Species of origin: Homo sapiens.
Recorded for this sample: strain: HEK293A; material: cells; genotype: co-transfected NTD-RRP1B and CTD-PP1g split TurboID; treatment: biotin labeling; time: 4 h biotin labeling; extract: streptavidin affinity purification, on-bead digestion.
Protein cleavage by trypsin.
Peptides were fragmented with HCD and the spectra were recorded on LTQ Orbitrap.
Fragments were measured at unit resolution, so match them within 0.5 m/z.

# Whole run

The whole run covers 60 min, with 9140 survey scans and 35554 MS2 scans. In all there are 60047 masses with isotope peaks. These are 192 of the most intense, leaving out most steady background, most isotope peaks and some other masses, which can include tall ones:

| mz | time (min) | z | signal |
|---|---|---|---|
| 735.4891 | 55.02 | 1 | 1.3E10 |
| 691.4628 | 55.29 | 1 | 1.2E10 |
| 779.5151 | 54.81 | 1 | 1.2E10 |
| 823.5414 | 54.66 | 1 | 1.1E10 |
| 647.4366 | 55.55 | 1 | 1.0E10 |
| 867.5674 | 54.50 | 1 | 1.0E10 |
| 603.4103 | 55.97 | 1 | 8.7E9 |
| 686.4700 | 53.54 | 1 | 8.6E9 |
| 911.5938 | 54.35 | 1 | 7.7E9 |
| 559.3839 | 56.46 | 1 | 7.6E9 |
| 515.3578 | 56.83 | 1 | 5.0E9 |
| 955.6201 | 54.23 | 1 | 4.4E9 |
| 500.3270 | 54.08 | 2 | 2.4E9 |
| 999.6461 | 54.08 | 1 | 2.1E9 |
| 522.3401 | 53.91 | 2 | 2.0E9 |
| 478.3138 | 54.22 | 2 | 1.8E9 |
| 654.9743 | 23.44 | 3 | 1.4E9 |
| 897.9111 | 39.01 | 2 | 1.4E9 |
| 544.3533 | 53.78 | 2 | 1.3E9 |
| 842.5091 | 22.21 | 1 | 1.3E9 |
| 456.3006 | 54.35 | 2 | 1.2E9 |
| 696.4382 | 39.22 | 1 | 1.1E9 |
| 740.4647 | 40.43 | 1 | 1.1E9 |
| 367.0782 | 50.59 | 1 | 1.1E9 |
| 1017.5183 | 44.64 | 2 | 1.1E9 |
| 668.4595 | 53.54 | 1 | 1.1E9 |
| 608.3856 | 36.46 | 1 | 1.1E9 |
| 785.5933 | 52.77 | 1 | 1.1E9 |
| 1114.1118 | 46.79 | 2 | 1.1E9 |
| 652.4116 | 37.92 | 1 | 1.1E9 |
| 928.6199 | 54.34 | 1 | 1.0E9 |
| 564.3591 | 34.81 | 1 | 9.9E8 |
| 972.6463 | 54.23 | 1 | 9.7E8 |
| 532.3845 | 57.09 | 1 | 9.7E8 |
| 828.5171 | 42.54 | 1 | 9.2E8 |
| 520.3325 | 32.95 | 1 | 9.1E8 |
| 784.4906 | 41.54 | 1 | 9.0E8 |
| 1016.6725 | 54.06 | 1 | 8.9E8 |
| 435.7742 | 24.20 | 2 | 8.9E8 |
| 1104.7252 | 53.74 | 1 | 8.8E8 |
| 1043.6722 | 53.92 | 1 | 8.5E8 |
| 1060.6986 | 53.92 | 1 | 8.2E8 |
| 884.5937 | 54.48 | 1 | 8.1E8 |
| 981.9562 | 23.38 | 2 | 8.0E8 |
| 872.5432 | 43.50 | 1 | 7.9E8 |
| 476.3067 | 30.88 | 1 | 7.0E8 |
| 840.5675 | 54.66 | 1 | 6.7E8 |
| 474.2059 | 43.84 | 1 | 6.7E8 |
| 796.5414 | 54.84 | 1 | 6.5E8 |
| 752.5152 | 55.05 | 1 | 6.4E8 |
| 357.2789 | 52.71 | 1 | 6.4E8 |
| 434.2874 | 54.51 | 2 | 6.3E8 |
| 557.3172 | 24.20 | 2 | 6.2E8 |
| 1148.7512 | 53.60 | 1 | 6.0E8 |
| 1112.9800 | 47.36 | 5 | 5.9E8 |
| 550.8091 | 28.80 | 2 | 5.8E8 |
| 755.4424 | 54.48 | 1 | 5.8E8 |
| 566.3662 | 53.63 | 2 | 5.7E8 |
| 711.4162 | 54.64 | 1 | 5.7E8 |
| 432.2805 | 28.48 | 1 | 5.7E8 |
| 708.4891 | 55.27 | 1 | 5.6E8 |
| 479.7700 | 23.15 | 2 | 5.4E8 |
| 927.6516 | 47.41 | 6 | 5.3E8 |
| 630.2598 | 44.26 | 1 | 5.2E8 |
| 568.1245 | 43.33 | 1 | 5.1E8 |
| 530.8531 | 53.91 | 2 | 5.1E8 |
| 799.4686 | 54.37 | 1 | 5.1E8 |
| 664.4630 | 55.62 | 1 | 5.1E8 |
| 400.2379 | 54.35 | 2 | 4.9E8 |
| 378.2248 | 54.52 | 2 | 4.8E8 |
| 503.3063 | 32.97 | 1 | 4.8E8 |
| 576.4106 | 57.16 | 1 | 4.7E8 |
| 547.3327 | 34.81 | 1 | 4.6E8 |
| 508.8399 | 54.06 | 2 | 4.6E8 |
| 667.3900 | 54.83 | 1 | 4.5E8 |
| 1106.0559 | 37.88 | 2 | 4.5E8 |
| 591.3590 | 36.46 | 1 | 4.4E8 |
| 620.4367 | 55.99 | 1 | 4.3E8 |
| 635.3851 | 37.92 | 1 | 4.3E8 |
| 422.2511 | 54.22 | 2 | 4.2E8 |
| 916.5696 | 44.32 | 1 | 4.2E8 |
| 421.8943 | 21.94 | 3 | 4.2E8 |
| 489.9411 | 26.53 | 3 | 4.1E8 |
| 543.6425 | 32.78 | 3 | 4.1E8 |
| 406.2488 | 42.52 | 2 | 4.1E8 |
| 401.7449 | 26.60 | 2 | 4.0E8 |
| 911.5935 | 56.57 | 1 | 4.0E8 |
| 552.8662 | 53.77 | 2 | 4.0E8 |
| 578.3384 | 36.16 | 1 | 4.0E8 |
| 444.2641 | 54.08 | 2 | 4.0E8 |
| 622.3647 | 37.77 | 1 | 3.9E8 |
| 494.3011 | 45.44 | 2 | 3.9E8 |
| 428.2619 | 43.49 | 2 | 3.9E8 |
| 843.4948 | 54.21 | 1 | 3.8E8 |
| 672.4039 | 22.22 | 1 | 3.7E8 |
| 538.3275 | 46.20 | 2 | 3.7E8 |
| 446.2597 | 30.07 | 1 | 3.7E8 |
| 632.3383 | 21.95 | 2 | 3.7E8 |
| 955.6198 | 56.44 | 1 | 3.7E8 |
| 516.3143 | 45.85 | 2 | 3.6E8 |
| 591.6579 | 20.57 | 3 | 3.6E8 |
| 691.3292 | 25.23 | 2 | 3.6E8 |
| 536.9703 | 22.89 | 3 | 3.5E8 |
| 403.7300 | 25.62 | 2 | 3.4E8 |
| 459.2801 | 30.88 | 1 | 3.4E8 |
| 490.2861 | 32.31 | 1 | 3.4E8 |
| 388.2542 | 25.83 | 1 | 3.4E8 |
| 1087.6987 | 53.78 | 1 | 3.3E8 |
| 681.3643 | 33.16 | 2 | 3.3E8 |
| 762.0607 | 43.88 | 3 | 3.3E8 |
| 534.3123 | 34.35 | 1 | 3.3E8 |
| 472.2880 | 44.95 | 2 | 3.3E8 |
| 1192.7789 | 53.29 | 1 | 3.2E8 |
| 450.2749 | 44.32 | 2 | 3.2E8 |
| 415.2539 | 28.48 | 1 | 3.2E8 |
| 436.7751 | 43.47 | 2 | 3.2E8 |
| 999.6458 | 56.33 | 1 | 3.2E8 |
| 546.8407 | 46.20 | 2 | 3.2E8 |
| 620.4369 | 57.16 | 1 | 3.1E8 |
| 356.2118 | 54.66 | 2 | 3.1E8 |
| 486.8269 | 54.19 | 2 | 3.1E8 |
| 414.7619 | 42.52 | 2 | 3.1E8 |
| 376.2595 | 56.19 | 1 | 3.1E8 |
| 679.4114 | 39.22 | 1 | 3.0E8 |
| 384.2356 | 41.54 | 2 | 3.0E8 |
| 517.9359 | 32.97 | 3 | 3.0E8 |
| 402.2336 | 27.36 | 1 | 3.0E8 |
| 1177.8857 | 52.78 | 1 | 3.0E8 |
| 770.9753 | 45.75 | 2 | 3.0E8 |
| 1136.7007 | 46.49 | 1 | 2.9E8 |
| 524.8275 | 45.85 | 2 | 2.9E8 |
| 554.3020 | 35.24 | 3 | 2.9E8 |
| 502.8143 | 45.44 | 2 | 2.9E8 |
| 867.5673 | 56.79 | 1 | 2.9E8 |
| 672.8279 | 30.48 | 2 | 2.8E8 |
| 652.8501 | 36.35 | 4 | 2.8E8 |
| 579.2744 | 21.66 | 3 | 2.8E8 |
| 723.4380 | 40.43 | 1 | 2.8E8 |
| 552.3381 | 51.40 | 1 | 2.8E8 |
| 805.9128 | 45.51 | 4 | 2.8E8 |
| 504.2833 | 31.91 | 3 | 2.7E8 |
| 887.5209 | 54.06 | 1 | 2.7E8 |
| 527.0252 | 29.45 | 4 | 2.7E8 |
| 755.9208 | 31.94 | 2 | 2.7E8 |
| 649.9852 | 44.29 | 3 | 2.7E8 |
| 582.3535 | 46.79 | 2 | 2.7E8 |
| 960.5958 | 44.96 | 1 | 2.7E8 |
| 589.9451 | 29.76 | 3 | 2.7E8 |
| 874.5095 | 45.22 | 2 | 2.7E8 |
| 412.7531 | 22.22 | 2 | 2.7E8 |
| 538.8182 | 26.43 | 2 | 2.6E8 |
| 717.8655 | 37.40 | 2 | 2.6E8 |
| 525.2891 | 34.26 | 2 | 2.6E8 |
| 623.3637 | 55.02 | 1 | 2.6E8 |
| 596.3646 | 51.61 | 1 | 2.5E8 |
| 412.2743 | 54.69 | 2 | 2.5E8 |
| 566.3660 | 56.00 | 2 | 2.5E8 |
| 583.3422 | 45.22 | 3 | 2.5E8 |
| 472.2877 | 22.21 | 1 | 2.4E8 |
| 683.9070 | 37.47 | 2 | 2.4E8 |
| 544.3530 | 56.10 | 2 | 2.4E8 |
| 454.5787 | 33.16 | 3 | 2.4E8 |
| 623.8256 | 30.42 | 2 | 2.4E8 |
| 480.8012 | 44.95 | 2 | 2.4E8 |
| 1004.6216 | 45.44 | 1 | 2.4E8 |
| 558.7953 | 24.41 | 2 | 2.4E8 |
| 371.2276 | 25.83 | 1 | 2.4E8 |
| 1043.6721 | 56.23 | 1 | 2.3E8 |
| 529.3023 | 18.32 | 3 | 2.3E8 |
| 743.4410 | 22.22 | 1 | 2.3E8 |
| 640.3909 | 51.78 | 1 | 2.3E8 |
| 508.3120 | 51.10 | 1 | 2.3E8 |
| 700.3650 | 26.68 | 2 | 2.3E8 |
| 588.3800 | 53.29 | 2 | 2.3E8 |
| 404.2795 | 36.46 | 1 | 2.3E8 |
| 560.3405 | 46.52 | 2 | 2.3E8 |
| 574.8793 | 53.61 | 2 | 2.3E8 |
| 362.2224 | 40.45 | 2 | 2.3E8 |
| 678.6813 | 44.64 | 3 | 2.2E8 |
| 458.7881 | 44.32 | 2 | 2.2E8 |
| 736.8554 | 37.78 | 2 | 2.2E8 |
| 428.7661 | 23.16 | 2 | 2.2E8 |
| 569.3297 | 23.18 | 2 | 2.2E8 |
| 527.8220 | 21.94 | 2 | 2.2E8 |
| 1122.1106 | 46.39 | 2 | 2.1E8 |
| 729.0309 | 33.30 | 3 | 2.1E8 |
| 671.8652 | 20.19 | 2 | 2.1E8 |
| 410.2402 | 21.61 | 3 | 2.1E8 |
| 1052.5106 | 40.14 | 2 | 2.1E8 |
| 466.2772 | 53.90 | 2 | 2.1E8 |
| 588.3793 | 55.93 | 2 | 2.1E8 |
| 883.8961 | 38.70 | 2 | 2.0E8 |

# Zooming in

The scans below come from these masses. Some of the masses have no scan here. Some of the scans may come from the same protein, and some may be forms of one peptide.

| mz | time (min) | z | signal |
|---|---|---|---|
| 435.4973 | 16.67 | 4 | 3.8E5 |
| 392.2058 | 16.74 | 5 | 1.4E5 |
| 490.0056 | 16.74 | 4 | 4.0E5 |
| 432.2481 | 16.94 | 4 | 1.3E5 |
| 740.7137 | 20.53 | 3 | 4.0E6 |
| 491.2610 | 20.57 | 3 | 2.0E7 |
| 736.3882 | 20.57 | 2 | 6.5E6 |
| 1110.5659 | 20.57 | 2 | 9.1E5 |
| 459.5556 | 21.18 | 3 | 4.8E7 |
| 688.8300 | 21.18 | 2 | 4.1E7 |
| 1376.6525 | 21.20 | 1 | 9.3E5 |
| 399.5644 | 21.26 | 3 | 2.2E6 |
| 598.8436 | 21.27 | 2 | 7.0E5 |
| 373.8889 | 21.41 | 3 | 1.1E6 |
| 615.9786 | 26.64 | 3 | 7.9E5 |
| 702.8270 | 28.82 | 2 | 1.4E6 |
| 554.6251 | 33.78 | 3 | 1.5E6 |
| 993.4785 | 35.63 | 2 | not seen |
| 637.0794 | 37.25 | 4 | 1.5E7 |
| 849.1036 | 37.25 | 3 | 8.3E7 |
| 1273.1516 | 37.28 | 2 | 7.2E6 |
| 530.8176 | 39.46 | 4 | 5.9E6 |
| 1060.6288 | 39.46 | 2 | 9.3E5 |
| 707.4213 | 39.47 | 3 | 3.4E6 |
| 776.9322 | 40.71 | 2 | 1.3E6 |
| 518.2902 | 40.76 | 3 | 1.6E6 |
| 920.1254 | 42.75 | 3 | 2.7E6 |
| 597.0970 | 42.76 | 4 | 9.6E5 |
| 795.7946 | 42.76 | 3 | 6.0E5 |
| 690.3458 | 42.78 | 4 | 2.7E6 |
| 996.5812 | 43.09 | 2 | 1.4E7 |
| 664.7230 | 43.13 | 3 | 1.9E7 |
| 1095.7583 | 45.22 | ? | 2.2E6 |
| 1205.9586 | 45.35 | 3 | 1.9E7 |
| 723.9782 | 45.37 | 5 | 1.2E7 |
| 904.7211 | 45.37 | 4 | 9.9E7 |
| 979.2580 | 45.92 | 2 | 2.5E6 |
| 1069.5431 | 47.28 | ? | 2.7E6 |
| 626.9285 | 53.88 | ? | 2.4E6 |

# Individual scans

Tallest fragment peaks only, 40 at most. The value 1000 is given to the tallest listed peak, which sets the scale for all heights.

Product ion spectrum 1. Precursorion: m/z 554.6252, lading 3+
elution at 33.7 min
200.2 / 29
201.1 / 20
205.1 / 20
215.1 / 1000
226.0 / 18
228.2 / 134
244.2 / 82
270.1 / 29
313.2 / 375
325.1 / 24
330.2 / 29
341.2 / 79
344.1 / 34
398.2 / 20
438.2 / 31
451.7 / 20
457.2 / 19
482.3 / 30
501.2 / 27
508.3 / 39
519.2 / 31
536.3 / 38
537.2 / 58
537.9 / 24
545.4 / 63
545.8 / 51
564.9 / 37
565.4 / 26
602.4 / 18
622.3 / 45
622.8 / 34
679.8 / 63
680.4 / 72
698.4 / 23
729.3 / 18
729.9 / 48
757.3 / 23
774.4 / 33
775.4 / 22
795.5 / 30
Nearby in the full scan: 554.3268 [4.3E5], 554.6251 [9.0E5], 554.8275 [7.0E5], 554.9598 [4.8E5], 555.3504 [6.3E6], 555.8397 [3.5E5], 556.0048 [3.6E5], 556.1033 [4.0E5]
Fragment ions: b(2) at 205.1 | y(2)-18 at 228.2 | y(9)^2 at 508.3 | y(10)^2 at 564.9 | y(12)^2 at 679.8 | y(7) at 774.4
Suggested sequence: GFVDDIIQPSSTRAR
Probability: 90%

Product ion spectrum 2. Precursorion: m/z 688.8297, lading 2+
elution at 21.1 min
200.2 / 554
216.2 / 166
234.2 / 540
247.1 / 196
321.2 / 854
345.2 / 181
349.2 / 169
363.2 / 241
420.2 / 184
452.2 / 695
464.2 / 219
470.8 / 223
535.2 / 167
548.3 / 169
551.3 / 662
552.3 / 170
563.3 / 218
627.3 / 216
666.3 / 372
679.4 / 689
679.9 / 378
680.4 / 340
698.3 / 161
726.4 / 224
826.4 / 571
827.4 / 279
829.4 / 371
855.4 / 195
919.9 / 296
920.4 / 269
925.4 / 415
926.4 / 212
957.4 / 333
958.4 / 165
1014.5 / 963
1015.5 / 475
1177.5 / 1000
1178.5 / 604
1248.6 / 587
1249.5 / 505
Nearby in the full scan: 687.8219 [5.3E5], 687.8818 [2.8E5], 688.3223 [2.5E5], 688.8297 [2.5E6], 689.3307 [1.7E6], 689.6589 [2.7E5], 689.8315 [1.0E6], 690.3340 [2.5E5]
Fragment ions: b(2) at 200.2 | y(2)-18 at 216.2 | y(2) at 234.2 | y(3) at 321.2 | b(3)-18 at 345.2 | b(3) at 363.2 | b(4) at 420.2 | y(4) at 452.2 | b(6) at 548.3 | y(5) at 551.3 | y(5) iso1 at 552.3 | y(6) at 666.3 | precursor-18^2 at 679.4 | b(8) at 826.4 | b(8) iso1 at 827.4 | y(7) at 829.4 | b(9) at 925.4 | b(9) iso1 at 926.4 | y(9) at 957.4 | y(9) iso1 at 958.4 | y(10) at 1014.5 | y(10) iso1 at 1015.5 | y(11) at 1177.5 | y(11) iso1 at 1178.5 | y(12) at 1248.6 | y(12) iso1 at 1249.5
Suggested sequence: KAYGGAYDVMSSK
Probability: 99%

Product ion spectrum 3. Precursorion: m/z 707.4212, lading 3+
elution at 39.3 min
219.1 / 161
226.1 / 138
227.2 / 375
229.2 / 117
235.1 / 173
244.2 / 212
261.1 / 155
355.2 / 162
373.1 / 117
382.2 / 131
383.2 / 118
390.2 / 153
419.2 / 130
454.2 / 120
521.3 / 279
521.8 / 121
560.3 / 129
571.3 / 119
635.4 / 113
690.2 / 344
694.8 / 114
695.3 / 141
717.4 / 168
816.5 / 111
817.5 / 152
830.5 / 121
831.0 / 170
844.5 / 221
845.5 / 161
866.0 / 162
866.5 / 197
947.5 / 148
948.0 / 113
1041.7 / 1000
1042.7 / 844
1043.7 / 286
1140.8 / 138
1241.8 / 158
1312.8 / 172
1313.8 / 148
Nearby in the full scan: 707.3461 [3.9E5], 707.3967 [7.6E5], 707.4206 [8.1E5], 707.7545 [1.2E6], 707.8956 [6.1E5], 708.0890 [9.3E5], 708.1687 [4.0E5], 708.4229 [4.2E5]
Fragment ions: b(2) at 227.2 | b(3) at 390.2 | y(9)^2 at 521.3 | y(10)^2 at 571.3 | y(6) at 717.4 | y(7) at 816.5 | y(15)^2 at 831.0 | y(16)^2 at 866.5 | y(17)^2 at 947.5 | y(9) at 1041.7 | y(9) iso1 at 1042.7 | y(10) at 1140.8 | y(11) at 1241.8 | y(12) at 1312.8 | y(12) iso1 at 1313.8
Suggested sequence: LLYAFAEATVPKVTVITRK
Probability: 99%

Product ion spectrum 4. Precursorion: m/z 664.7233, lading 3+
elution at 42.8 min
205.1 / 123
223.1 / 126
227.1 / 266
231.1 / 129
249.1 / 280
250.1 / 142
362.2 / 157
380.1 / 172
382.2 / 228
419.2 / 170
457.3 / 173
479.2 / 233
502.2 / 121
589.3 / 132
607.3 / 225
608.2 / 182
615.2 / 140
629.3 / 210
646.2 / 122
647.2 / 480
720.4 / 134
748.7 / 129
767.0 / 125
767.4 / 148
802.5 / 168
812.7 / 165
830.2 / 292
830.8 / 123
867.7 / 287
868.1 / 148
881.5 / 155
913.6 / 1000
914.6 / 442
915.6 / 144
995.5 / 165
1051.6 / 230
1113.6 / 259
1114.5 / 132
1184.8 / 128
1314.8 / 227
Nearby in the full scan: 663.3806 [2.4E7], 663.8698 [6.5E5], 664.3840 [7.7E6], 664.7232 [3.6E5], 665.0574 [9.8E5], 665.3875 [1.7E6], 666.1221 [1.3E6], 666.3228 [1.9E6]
Relative to scan 3, the neutral mass is about 128.09 Da lighter. The peaks in common include scan 3's b(2). Shifted by that mass, divided by the ion's charge: that scan's y(6) to 589.3 (y(5) here), y(9) to 913.6 (y(8) here), y(9)^2 to 457.3 (y(8)^2 here), y(11) to 1113.6 (y(10) here), y(12) to 1184.8 (y(11) here).
Fragment ions: b(2) at 227.1 | a(3) at 362.2 | y(8)^2 at 457.3 | y(5) at 589.3 | y(8) at 913.6 | y(8) iso1 at 914.6 | y(10) at 1113.6 | y(10) iso1 at 1114.5 | y(11) at 1184.8
Suggested sequence: LLYAFAEATVPKVTVITR
Probability: 90%

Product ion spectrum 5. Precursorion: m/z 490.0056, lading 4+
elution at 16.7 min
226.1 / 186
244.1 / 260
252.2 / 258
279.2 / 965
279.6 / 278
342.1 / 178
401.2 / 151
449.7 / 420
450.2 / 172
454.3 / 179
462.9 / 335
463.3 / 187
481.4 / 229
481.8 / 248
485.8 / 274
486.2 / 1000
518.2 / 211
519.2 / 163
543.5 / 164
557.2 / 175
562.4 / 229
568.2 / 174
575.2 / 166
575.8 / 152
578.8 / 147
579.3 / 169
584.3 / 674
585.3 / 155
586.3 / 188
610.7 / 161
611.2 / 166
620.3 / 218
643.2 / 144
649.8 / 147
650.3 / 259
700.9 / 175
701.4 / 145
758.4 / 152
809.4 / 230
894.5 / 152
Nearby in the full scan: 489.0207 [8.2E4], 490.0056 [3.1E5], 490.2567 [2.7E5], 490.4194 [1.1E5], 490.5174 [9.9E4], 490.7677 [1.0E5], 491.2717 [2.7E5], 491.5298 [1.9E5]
Fragment ions: y(4)^2 at 279.2 | y(6)^2 at 401.2 | y(7)^2 at 449.7 | precursor-18^4 at 485.8 | y(8)^2 at 518.2 | y(4) at 557.2 | y(9)^2 at 575.2 | b(10)^2 at 579.3 | b(5) at 584.3 | b(5) iso1 at 585.3 | b(12)^2 at 700.9 | b(7) at 809.4
Suggested sequence: LARQDPQLHPEDPERR
Probability: 90%

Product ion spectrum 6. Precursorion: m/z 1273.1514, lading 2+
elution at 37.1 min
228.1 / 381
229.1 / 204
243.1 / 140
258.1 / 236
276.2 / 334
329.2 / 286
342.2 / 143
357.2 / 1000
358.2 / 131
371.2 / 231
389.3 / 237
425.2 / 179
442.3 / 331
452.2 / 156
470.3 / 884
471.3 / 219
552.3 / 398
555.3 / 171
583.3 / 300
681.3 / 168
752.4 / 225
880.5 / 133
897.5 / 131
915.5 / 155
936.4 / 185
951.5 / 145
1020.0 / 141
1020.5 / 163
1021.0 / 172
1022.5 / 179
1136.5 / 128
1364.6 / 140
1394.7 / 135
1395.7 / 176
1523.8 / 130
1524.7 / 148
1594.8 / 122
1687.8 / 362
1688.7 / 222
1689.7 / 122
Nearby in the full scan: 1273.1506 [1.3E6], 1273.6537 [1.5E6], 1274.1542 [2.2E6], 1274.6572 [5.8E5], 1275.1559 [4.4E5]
Fragment ions: b(3) at 228.1 | y(2)-18 at 258.1 | y(2) at 276.2 | a(4) at 329.2 | b(4) at 357.2 | b(4) iso1 at 358.2 | y(3)-18 at 371.2 | y(3) at 389.3 | a(5) at 442.3 | b(5)-18 at 452.2 | b(5) at 470.3 | b(5) iso1 at 471.3 | y(4) at 552.3 | a(6) at 555.3 | b(6) at 583.3 | y(5) at 681.3 | y(6) at 752.4 | y(7) at 880.5 | b(9)-18 at 897.5 | b(9) at 915.5 | y(8) at 951.5 | y(9) at 1022.5 | y(12) at 1364.6 | b(13) at 1394.7 | b(14) at 1523.8 | b(14) iso1 at 1524.7 | b(15) at 1594.8 | y(15) at 1687.8 | y(15) iso1 at 1688.7
Suggested sequence: GAVEIIFKGHENVEAAQAEYIEK
Probability: 99%

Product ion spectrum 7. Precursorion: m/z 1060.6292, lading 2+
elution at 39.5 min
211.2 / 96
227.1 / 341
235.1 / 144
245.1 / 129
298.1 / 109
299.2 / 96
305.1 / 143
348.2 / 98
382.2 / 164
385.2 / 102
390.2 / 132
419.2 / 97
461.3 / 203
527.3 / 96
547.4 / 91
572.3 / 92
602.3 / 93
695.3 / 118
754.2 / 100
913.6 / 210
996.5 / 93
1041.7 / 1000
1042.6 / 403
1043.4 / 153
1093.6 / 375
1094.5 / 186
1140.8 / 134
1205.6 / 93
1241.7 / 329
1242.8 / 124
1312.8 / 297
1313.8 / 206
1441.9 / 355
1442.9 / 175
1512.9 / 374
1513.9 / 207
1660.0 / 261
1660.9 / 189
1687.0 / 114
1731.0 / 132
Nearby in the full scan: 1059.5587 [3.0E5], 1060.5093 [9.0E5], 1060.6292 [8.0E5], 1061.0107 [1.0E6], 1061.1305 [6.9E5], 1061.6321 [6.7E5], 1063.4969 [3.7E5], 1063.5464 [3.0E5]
Same neutral mass as scan 3, in a different charge state and at about the same time. Recurring here: that scan's b(2), b(3), y(9), y(10), y(11) and y(12).
Fragment ions: b(2) at 227.1 | b(3) at 390.2 | b(4) at 461.3 | y(9) at 1041.7 | y(9) iso1 at 1042.6 | y(10) at 1140.8 | y(11) at 1241.7 | y(11) iso1 at 1242.8 | y(12) at 1312.8 | y(12) iso1 at 1313.8 | y(13) at 1441.9 | y(13) iso1 at 1442.9 | y(14) at 1512.9 | y(14) iso1 at 1513.9 | y(15) at 1660.0 | y(15) iso1 at 1660.9 | y(16) at 1731.0
Suggested sequence: LLYAFAEATVPKVTVITRK
Probability: 99%

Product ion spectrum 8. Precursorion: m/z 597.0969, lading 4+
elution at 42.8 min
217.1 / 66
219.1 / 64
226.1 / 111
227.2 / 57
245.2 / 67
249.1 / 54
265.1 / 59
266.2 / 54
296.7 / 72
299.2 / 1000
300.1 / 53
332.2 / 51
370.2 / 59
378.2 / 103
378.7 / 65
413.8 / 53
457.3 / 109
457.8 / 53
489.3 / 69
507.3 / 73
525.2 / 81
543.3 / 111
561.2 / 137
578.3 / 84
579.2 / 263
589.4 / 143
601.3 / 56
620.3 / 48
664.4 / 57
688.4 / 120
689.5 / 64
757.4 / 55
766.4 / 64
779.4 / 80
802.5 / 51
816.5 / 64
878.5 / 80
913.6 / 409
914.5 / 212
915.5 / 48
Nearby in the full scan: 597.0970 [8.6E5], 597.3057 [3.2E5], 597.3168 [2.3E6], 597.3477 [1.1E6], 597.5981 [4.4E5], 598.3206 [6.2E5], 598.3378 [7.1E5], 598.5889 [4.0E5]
Relative to scan 4, this peptide measures about 393.21 Da heavier. Recurring here: that scan's y(5), y(8) and y(8)^2. Shifted by that mass: scan 4's b(2) to 620.3 (b(6) here).
Fragment ions: y(8)^2 at 457.3 | b(5)-18 at 489.3 | b(5) at 507.3 | y(5) at 589.4 | b(11)^2 at 601.3 | b(6) at 620.3 | y(6) at 688.4 | y(6) iso1 at 689.5 | y(14)-18^2 at 757.4 | y(7) at 816.5 | y(8) at 913.6 | y(8) iso1 at 914.5
Suggested sequence: HGAKLLYAFAEATVPKVTVITR
Probability: 90%

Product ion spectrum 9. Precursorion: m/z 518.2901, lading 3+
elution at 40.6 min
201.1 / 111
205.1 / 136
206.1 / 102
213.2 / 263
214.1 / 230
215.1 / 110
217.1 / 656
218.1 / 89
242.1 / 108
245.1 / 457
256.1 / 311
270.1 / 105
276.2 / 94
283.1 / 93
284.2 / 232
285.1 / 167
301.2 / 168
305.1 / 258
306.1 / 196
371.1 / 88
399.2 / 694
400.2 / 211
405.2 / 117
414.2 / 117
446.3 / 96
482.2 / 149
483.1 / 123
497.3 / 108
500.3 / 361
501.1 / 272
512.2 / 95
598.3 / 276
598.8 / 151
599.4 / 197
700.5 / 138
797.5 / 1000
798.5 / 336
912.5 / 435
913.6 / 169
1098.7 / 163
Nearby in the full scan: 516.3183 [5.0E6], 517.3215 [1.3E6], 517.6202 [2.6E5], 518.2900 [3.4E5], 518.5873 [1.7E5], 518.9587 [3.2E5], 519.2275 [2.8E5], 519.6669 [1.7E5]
Fragment ions: a(2) at 217.1 | b(2) at 245.1 | y(3)-18 at 283.1 | y(3)-17 at 284.2 | y(3) at 301.2 | y(9)^3 at 305.1 | y(8)^2 at 399.2 | y(4) at 414.2 | b(9)-18^2 at 497.3 | y(11)^2 at 598.3 | y(6) at 599.4 | y(7) at 700.5 | y(8) at 797.5 | y(8) iso1 at 798.5 | y(9) at 912.5 | y(9) iso1 at 913.6 | y(10) at 1098.7
Suggested sequence: IMLPWDPTGKIGPK
Probability: 99%

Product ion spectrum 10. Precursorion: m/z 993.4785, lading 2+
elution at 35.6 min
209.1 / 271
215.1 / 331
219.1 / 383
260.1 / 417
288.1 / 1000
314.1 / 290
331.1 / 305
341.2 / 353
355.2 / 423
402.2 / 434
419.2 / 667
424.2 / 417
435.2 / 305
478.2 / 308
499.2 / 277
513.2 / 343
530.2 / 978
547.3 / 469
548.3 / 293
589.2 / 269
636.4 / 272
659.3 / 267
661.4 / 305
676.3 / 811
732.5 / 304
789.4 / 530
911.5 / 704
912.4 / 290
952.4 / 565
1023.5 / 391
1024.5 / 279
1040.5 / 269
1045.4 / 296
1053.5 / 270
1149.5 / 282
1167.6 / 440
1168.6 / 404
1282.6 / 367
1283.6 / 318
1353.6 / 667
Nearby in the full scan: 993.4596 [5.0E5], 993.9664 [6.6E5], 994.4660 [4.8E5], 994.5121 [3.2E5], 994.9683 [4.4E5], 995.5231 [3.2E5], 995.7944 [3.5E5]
Fragment ions: none
Suggested sequence: no reliable match

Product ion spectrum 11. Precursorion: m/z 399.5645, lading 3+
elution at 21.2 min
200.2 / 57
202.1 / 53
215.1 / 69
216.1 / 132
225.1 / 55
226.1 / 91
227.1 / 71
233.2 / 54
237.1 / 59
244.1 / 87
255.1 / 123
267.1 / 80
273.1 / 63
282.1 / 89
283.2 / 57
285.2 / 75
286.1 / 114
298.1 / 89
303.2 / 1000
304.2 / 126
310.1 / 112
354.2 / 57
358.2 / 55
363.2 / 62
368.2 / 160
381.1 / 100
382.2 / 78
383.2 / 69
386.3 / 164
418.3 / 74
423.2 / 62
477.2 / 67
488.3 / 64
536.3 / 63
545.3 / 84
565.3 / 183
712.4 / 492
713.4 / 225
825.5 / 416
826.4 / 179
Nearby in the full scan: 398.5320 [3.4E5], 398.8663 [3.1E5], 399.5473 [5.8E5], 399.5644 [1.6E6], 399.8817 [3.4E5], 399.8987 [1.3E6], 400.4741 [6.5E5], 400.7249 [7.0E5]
Fragment ions: a(3) at 216.1 | b(3)-18 at 226.1 | b(3) at 244.1 | y(2)-18 at 285.2 | y(2)-17 at 286.1 | y(2) at 303.2 | b(4)-18 at 354.2 | b(7)-18^2 at 381.1 | y(3) at 418.3 | y(7)^2 at 477.2 | y(4) at 565.3 | y(5) at 712.4 | y(5) iso1 at 713.4 | y(6) at 825.5 | y(6) iso1 at 826.4
Suggested sequence: VGSKLFFDKR
Probability: 99%

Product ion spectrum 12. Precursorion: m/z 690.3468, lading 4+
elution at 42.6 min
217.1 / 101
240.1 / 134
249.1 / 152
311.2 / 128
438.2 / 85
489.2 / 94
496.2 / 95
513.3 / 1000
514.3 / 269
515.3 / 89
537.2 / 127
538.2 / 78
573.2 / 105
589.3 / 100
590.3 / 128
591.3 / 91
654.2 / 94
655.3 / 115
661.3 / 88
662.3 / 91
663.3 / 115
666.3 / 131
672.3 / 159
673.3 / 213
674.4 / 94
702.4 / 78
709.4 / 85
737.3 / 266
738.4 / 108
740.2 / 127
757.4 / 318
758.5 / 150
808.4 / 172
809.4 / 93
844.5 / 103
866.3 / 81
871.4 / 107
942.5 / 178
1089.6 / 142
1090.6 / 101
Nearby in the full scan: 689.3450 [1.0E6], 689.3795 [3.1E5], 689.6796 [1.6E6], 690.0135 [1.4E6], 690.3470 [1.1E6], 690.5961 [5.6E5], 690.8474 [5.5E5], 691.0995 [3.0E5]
Fragment ions: b(4) at 438.2 | y(5)-17 at 496.2 | y(5) at 513.3 | y(5) iso1 at 514.3 | b(5) at 537.2 | b(6) at 666.3 | b(7) at 737.3 | b(7) iso1 at 738.4 | y(7) at 757.4 | y(7) iso1 at 758.5 | b(8) at 808.4 | b(8) iso1 at 809.4 | y(8) at 871.4 | y(9) at 942.5 | y(10) at 1089.6 | y(10) iso1 at 1090.6
Suggested sequence: GHENVEAAQAEYIEKFANPFPAAVR
Probability: 90%

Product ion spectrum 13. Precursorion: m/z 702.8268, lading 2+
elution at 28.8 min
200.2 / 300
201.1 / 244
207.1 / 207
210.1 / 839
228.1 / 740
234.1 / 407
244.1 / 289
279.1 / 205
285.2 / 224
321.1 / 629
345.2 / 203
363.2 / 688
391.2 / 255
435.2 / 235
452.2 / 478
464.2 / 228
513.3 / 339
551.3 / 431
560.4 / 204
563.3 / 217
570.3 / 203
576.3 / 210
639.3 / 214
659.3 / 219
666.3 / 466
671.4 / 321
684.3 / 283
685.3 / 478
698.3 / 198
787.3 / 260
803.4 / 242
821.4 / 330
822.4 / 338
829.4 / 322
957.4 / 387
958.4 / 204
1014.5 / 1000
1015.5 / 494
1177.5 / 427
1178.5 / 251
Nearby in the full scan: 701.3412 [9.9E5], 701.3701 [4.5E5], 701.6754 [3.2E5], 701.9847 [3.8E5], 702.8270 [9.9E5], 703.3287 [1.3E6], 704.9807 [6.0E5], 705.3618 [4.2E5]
Relative to scan 2, the neutral mass is about 27.99 Da heavier. The peaks in common include that scan's y(3), y(4), y(5), y(6), y(7), y(9), y(10) and y(11). Moved by the same mass: that scan's b(2) to 228.1, b(3) to 391.2, b(6) to 576.3.
Fragment ions: a(2) at 200.2 | b(2)-18 at 210.1 | b(2) at 228.1 | y(2) at 234.1 | y(3) at 321.1 | a(3) at 363.2 | b(3) at 391.2 | y(4)-17 at 435.2 | y(4) at 452.2 | y(5) at 551.3 | b(6) at 576.3 | y(6) at 666.3 | y(7) at 829.4 | y(9) at 957.4 | y(9) iso1 at 958.4 | y(10) at 1014.5 | y(10) iso1 at 1015.5 | y(11) at 1177.5 | y(11) iso1 at 1178.5
Suggested sequence: (fo)-KAYGGAYDVMSSK
Probability: 65%
Alternatives: K(fo)AYGGAYDVMSSK (prob. 25%)
These differ only in where the modification sits.

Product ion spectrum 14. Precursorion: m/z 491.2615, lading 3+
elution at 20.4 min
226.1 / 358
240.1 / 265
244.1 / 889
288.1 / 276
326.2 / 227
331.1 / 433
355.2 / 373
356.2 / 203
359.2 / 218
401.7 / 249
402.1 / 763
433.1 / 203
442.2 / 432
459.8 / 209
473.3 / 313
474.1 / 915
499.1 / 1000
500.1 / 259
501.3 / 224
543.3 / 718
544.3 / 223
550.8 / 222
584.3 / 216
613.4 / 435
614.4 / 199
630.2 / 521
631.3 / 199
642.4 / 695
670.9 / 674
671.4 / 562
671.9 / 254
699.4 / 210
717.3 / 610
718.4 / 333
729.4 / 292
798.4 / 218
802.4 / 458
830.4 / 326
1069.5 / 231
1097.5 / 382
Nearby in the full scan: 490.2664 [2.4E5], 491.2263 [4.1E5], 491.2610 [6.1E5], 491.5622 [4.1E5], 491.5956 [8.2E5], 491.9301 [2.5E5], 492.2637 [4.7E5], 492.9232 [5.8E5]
Fragment ions: y(2)-18 at 226.1 | y(2) at 244.1 | b(7)^2 at 359.2 | b(4)-18 at 442.2 | y(5) at 543.3 | y(5) iso1 at 544.3 | b(11)^2 at 550.8 | y(12)^2 at 613.4 | y(6) at 642.4 | y(13)^2 at 670.9 | b(7)-18 at 699.4 | b(7) at 717.3 | b(7) iso1 at 718.4 | b(8) at 830.4
Suggested sequence: MN(deam)GRTVGIVGNQPK
Probability: 95%

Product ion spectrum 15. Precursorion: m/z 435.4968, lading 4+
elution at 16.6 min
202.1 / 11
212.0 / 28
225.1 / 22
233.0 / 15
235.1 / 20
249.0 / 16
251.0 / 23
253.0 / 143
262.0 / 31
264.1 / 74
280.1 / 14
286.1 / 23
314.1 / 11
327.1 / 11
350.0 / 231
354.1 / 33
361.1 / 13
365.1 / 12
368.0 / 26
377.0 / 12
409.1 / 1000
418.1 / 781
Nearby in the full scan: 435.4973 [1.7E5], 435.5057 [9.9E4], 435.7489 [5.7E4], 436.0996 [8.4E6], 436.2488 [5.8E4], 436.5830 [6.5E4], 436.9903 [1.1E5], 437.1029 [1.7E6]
Fragment ions: none
Suggested sequence: not identified

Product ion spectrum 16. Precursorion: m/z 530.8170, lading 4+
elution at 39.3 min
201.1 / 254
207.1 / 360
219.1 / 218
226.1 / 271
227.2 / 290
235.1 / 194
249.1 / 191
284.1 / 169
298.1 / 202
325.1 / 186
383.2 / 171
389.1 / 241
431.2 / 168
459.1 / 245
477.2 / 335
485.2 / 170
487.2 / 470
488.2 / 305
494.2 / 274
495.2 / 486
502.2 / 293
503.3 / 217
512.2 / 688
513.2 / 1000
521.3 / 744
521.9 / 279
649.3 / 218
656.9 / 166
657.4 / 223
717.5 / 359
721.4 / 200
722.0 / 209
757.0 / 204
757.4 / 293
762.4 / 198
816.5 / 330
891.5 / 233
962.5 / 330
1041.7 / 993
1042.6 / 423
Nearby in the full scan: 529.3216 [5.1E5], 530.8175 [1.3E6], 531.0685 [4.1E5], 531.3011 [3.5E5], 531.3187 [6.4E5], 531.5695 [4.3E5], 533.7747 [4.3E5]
Same neutral mass as scan 3, in a different charge state and at about the same time. Shared peaks include scan 3's b(2), y(6), y(7), y(9) and y(9)^2.
Fragment ions: b(2) at 227.2 | y(9)^2 at 521.3 | y(12)^2 at 657.4 | y(6) at 717.5 | y(13)^2 at 721.4 | y(14)^2 at 757.4 | y(7) at 816.5 | y(9) at 1041.7 | y(9) iso1 at 1042.6
Suggested sequence: LLYAFAEATVPKVTVITRK
Probability: 90%

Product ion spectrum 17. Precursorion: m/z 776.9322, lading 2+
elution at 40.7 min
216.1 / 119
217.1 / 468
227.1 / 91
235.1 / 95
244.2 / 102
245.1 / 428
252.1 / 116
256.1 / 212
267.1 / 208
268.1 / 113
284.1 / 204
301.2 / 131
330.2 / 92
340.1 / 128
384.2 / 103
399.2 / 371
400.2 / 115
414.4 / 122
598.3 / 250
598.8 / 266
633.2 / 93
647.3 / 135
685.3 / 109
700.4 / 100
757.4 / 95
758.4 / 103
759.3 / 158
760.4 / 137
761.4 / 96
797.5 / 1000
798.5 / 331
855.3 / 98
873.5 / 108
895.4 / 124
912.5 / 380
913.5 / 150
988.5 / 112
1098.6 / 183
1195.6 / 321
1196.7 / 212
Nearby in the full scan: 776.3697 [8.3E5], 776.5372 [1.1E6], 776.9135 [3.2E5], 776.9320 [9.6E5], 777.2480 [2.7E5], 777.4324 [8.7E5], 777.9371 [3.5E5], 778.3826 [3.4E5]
Same neutral mass as scan 9, at another charge and at about the same time. Shared peaks include that scan's y(3), y(4), y(7), y(8), y(8)^2, y(9), y(10) and y(11)^2.
Fragment ions: a(2) at 217.1 | b(2)-18 or y(2)-17 at 227.1 | y(2) at 244.2 | b(2) at 245.1 | y(3)-17 at 284.1 | y(3) at 301.2 | a(3) at 330.2 | b(3)-18 at 340.1 | y(8)^2 at 399.2 | y(4) at 414.4 | y(11)^2 at 598.8 | y(7) at 700.4 | y(8) at 797.5 | y(8) iso1 at 798.5 | y(9)-17 at 895.4 | y(9) at 912.5 | y(9) iso1 at 913.5 | y(10) at 1098.6 | y(11) at 1195.6 | y(11) iso1 at 1196.7
Suggested sequence: IMLPWDPTGKIGPK
Probability: 99%

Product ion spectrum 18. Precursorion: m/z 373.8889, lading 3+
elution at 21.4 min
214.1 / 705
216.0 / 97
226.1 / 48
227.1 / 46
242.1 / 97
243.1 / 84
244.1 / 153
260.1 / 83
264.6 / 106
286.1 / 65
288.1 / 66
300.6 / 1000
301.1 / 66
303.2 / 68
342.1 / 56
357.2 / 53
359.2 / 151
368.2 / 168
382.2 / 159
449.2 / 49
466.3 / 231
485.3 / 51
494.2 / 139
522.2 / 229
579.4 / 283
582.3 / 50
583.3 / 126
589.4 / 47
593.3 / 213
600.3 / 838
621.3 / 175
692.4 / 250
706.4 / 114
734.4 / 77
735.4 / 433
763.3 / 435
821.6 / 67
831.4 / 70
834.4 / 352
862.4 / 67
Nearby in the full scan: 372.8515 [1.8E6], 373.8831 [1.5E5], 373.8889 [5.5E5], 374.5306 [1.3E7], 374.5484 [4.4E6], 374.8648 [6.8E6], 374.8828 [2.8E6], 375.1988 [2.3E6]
Fragment ions: a(2) at 214.1 | b(2) at 242.1 | y(4)^2 at 244.1 | y(2) at 288.1 | y(5)^2 at 300.6 | b(3) at 357.2 | precursor-18^3 at 368.2 | y(6)^2 at 382.2 | y(5)-17 at 583.3 | y(5) at 600.3 | y(6) at 763.3
Suggested sequence: LKDYLAQIR
Probability: 50%
Alternatives: NELIARYIK (prob. 20%); KFDEALKLR (prob. 5%)
The evidence is split between these peptides.

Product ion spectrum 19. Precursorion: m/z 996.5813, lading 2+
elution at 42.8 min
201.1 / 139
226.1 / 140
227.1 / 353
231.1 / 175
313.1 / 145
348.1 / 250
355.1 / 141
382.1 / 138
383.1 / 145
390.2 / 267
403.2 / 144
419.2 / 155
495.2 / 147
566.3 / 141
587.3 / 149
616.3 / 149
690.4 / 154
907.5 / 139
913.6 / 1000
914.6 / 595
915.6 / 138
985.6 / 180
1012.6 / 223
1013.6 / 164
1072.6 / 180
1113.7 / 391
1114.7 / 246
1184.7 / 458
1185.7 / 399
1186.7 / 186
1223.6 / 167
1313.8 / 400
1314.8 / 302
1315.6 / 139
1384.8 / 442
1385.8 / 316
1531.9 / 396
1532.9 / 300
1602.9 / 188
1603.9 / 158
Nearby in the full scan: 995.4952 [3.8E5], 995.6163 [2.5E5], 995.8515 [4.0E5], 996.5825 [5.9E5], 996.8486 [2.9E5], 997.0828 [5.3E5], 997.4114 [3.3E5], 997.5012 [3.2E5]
Same neutral mass as scan 4, at another charge and at about the same time. Recurring here: scan 4's b(2), y(8), y(10) and y(11).
Fragment ions: b(2) at 227.1 | b(3) at 390.2 | y(8) at 913.6 | y(8) iso1 at 914.6 | y(9) at 1012.6 | y(9) iso1 at 1013.6 | y(10) at 1113.7 | y(10) iso1 at 1114.7 | y(11) at 1184.7 | y(11) iso1 at 1185.7 | y(12) at 1313.8 | y(12) iso1 at 1314.8 | y(13) at 1384.8 | y(13) iso1 at 1385.8 | y(14) at 1531.9 | y(14) iso1 at 1532.9 | y(15) at 1602.9
Suggested sequence: LLYAFAEATVPKVTVITR
Probability: 99%

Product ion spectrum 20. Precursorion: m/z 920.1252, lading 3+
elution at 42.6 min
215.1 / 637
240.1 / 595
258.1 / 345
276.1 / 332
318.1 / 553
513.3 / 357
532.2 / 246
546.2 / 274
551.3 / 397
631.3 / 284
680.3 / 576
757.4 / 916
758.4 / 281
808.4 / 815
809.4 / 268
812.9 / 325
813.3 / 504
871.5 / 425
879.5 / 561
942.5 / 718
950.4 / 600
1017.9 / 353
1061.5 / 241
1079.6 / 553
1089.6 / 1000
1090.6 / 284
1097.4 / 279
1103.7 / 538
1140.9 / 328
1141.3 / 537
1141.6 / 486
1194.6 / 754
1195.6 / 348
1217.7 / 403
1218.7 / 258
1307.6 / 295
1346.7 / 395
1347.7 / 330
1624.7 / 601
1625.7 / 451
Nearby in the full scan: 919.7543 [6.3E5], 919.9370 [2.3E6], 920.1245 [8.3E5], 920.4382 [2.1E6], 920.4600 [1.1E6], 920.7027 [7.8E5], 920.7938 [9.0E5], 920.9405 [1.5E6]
The same neutral mass as scan 12, at another charge and at about the same time. Recurring here: scan 12's b(8), y(5), y(7), y(8), y(9) and y(10).
Fragment ions: y(5) at 513.3 | y(7) at 757.4 | y(7) iso1 at 758.4 | b(8) at 808.4 | b(8) iso1 at 809.4 | y(8) at 871.5 | y(9) at 942.5 | y(10) at 1089.6 | y(10) iso1 at 1090.6 | y(11) at 1217.7 | y(11) iso1 at 1218.7 | y(12) at 1346.7 | y(12) iso1 at 1347.7
Suggested sequence: GHENVEAAQAEYIEKFANPFPAAVR
Probability: 90%

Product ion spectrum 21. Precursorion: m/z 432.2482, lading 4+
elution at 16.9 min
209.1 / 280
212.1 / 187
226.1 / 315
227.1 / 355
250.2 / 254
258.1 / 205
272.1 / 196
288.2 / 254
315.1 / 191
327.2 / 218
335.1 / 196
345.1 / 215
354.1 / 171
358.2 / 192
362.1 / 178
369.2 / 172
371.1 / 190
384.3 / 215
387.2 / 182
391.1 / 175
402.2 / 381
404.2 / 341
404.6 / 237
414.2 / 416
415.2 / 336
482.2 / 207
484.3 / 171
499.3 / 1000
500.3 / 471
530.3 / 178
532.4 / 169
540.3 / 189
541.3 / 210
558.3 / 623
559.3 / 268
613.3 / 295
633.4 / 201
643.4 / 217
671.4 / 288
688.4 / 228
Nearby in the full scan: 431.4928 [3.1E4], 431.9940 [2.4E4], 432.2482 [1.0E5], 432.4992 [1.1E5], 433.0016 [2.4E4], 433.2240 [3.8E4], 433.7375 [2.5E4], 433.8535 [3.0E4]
Fragment ions: b(2)-18 at 226.1 | b(2)-17 at 227.1 | y(4)^2 at 250.2 | y(2) at 288.2 | y(3)-18 at 384.3 | y(3) at 402.2 | y(4)-17 at 482.2 | y(4) at 499.3 | a(5) at 530.3 | b(5)-18 at 540.3 | b(5) at 558.3 | b(5) iso1 at 559.3 | y(5) at 613.3 | a(6) at 643.4 | b(6) at 671.4
Suggested sequence: SRISNLKDAKNPNLR
Probability: 99%

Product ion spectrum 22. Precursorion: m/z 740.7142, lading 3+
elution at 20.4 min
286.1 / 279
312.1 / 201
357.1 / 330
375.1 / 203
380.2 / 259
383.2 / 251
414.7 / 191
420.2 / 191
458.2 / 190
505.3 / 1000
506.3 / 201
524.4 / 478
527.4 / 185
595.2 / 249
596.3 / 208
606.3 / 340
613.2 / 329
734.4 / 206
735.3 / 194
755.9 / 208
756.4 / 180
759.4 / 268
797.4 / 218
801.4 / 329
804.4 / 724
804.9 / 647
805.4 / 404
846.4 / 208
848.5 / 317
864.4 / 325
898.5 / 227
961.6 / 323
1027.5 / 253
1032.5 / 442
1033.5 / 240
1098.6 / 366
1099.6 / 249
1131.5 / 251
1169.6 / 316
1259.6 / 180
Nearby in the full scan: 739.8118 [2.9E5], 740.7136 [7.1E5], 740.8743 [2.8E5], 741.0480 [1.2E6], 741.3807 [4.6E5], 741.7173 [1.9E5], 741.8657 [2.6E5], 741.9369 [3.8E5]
Fragment ions: b(11)^2 at 595.2 | y(6) at 734.4 | y(14)^2 at 756.4 | b(15)^2 at 801.4 | y(8) at 961.6 | y(9) at 1032.5 | y(9) iso1 at 1033.5 | b(12) at 1259.6
Suggested sequence: LQPQEISPPPTANLDRSNDK
Probability: 90%

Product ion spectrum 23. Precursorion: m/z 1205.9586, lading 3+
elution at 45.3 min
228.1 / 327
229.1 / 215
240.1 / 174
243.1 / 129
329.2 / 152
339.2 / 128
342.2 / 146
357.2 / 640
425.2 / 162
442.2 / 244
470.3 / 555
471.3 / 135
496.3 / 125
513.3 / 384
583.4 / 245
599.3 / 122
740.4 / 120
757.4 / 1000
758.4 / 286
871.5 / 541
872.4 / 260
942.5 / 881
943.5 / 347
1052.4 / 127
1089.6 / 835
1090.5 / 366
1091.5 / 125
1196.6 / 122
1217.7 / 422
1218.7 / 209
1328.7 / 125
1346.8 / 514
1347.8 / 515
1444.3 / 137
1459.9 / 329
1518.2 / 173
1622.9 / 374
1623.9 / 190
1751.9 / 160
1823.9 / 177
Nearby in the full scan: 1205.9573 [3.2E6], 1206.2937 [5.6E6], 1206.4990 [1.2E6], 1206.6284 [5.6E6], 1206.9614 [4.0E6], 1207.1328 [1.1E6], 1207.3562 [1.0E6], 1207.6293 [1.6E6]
Compared with scan 12, the neutral mass is about 857.50 Da heavier. The peaks in common include scan 12's y(5), y(7), y(8), y(9) and y(10).
Fragment ions: b(3) at 228.1 | a(4) at 329.2 | b(4)-18 at 339.2 | b(4) at 357.2 | a(5) at 442.2 | b(5) at 470.3 | b(5) iso1 at 471.3 | y(5)-17 at 496.3 | y(5) at 513.3 | b(6) at 583.4 | y(7)-17 at 740.4 | y(7) at 757.4 | y(7) iso1 at 758.4 | y(8) at 871.5 | y(8) iso1 at 872.4 | y(9) at 942.5 | y(9) iso1 at 943.5 | y(10) at 1089.6 | y(10) iso1 at 1090.5 | y(11) at 1217.7 | y(11) iso1 at 1218.7 | y(12)-18 or b(24)-18^2 at 1328.7 | y(12) at 1346.8 | y(12) iso1 at 1347.8 | y(13) at 1459.9 | y(14) at 1622.9 | y(14) iso1 at 1623.9 | y(15) at 1751.9
Suggested sequence: GAVEIIFKGHENVEAAQAEYIEKFANPFPAAVR
Probability: 90%

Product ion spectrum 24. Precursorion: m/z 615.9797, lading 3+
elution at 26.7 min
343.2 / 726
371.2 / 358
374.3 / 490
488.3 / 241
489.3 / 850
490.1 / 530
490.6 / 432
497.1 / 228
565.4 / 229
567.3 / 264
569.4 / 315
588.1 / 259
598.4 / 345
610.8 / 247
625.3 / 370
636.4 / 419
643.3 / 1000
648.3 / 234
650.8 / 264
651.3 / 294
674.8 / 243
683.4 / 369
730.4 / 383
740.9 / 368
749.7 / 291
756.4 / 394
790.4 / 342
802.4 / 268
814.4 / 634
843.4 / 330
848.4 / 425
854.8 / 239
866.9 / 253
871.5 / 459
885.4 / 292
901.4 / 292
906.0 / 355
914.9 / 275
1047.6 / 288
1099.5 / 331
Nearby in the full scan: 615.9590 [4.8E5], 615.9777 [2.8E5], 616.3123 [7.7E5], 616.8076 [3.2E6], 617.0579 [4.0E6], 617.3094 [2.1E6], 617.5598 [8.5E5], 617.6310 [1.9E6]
Fragment ions: y(3) at 371.2 | y(5) at 565.4 | b(10)^2 at 569.4 | b(6) at 648.3
Suggested sequence: DHPALNYNIVSGPPSHK
Probability: 40%

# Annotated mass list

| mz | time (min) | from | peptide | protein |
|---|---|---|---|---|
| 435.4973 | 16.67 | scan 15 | unlabelled | - |
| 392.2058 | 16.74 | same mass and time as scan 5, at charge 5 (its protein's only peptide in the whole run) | LARQDPQLHPEDPERR | MRPL28 (rests on one peptide) |
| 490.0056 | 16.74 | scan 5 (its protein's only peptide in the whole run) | LARQDPQLHPEDPERR | MRPL28 (rests on one peptide) |
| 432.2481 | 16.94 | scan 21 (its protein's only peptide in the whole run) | SRISNLKDAKNPNLR | TCEA1 (rests on one peptide) |
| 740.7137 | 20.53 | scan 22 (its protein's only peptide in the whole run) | LQPQEISPPPTANLDRSNDK | PTK2 (rests on one peptide) |
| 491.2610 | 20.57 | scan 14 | MN(deam)GRTVGIVGNQPK | PCCB |
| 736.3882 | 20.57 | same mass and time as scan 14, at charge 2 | MN(deam)GRTVGIVGNQPK | PCCB |
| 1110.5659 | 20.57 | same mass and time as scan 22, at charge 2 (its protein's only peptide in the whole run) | LQPQEISPPPTANLDRSNDK | PTK2 (rests on one peptide) |
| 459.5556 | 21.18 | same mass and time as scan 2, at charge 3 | KAYGGAYDVMSSK | PCCB |
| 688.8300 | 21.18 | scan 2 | KAYGGAYDVMSSK | PCCB |
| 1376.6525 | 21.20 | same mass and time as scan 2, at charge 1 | KAYGGAYDVMSSK | PCCB |
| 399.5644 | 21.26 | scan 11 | VGSKLFFDKR | EIF3D |
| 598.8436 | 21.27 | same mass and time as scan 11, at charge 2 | VGSKLFFDKR | EIF3D |
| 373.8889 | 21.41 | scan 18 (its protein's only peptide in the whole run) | LKDYLAQIR (uncertain) | RASSF8, if the peptide is right (rests on one peptide) |
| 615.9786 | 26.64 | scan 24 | DHPALNYNIVSGPPSHK (only a guess) | SPTLC1, if the peptide is right |
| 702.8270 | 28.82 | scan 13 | (fo)-KAYGGAYDVMSSK (site uncertain) | PCCB |
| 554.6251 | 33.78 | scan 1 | GFVDDIIQPSSTRAR | PCCB |
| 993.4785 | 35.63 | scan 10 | unlabelled | - |
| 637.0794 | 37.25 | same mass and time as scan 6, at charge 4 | GAVEIIFKGHENVEAAQAEYIEK | PCCB |
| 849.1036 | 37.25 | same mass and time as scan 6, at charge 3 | GAVEIIFKGHENVEAAQAEYIEK | PCCB |
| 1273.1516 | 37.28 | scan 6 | GAVEIIFKGHENVEAAQAEYIEK | PCCB |
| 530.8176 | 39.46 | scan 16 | LLYAFAEATVPKVTVITRK | PCCB |
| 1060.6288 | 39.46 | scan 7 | LLYAFAEATVPKVTVITRK | PCCB |
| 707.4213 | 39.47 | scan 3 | LLYAFAEATVPKVTVITRK | PCCB |
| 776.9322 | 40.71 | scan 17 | IMLPWDPTGKIGPK | RPS3 |
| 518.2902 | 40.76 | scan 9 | IMLPWDPTGKIGPK | RPS3 |
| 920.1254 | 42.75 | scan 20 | GHENVEAAQAEYIEKFANPFPAAVR | PCCB |
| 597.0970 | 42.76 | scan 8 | HGAKLLYAFAEATVPKVTVITR | PCCB |
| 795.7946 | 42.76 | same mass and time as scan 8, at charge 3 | HGAKLLYAFAEATVPKVTVITR | PCCB |
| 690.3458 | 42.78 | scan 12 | GHENVEAAQAEYIEKFANPFPAAVR | PCCB |
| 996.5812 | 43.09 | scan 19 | LLYAFAEATVPKVTVITR | PCCB |
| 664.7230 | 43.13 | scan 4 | LLYAFAEATVPKVTVITR | PCCB |
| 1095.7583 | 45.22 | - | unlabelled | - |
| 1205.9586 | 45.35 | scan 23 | GAVEIIFKGHENVEAAQAEYIEKFANPFPAAVR | PCCB |
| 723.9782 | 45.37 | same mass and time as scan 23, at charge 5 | GAVEIIFKGHENVEAAQAEYIEKFANPFPAAVR | PCCB |
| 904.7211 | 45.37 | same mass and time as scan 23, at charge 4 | GAVEIIFKGHENVEAAQAEYIEKFANPFPAAVR | PCCB |
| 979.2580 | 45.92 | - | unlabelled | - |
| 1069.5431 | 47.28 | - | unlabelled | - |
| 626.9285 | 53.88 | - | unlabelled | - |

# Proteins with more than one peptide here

- Scans 1, 2, 3, 4, 6, 7, 8, 12, 13, 14, 16, 19, 20 and 23: 9 peptides of Propionyl-CoA carboxylase beta chain, mitochondrial (PCCB, P05166). These scans cover residues 347-360, 411-445 and 467-514 of its 539 residues.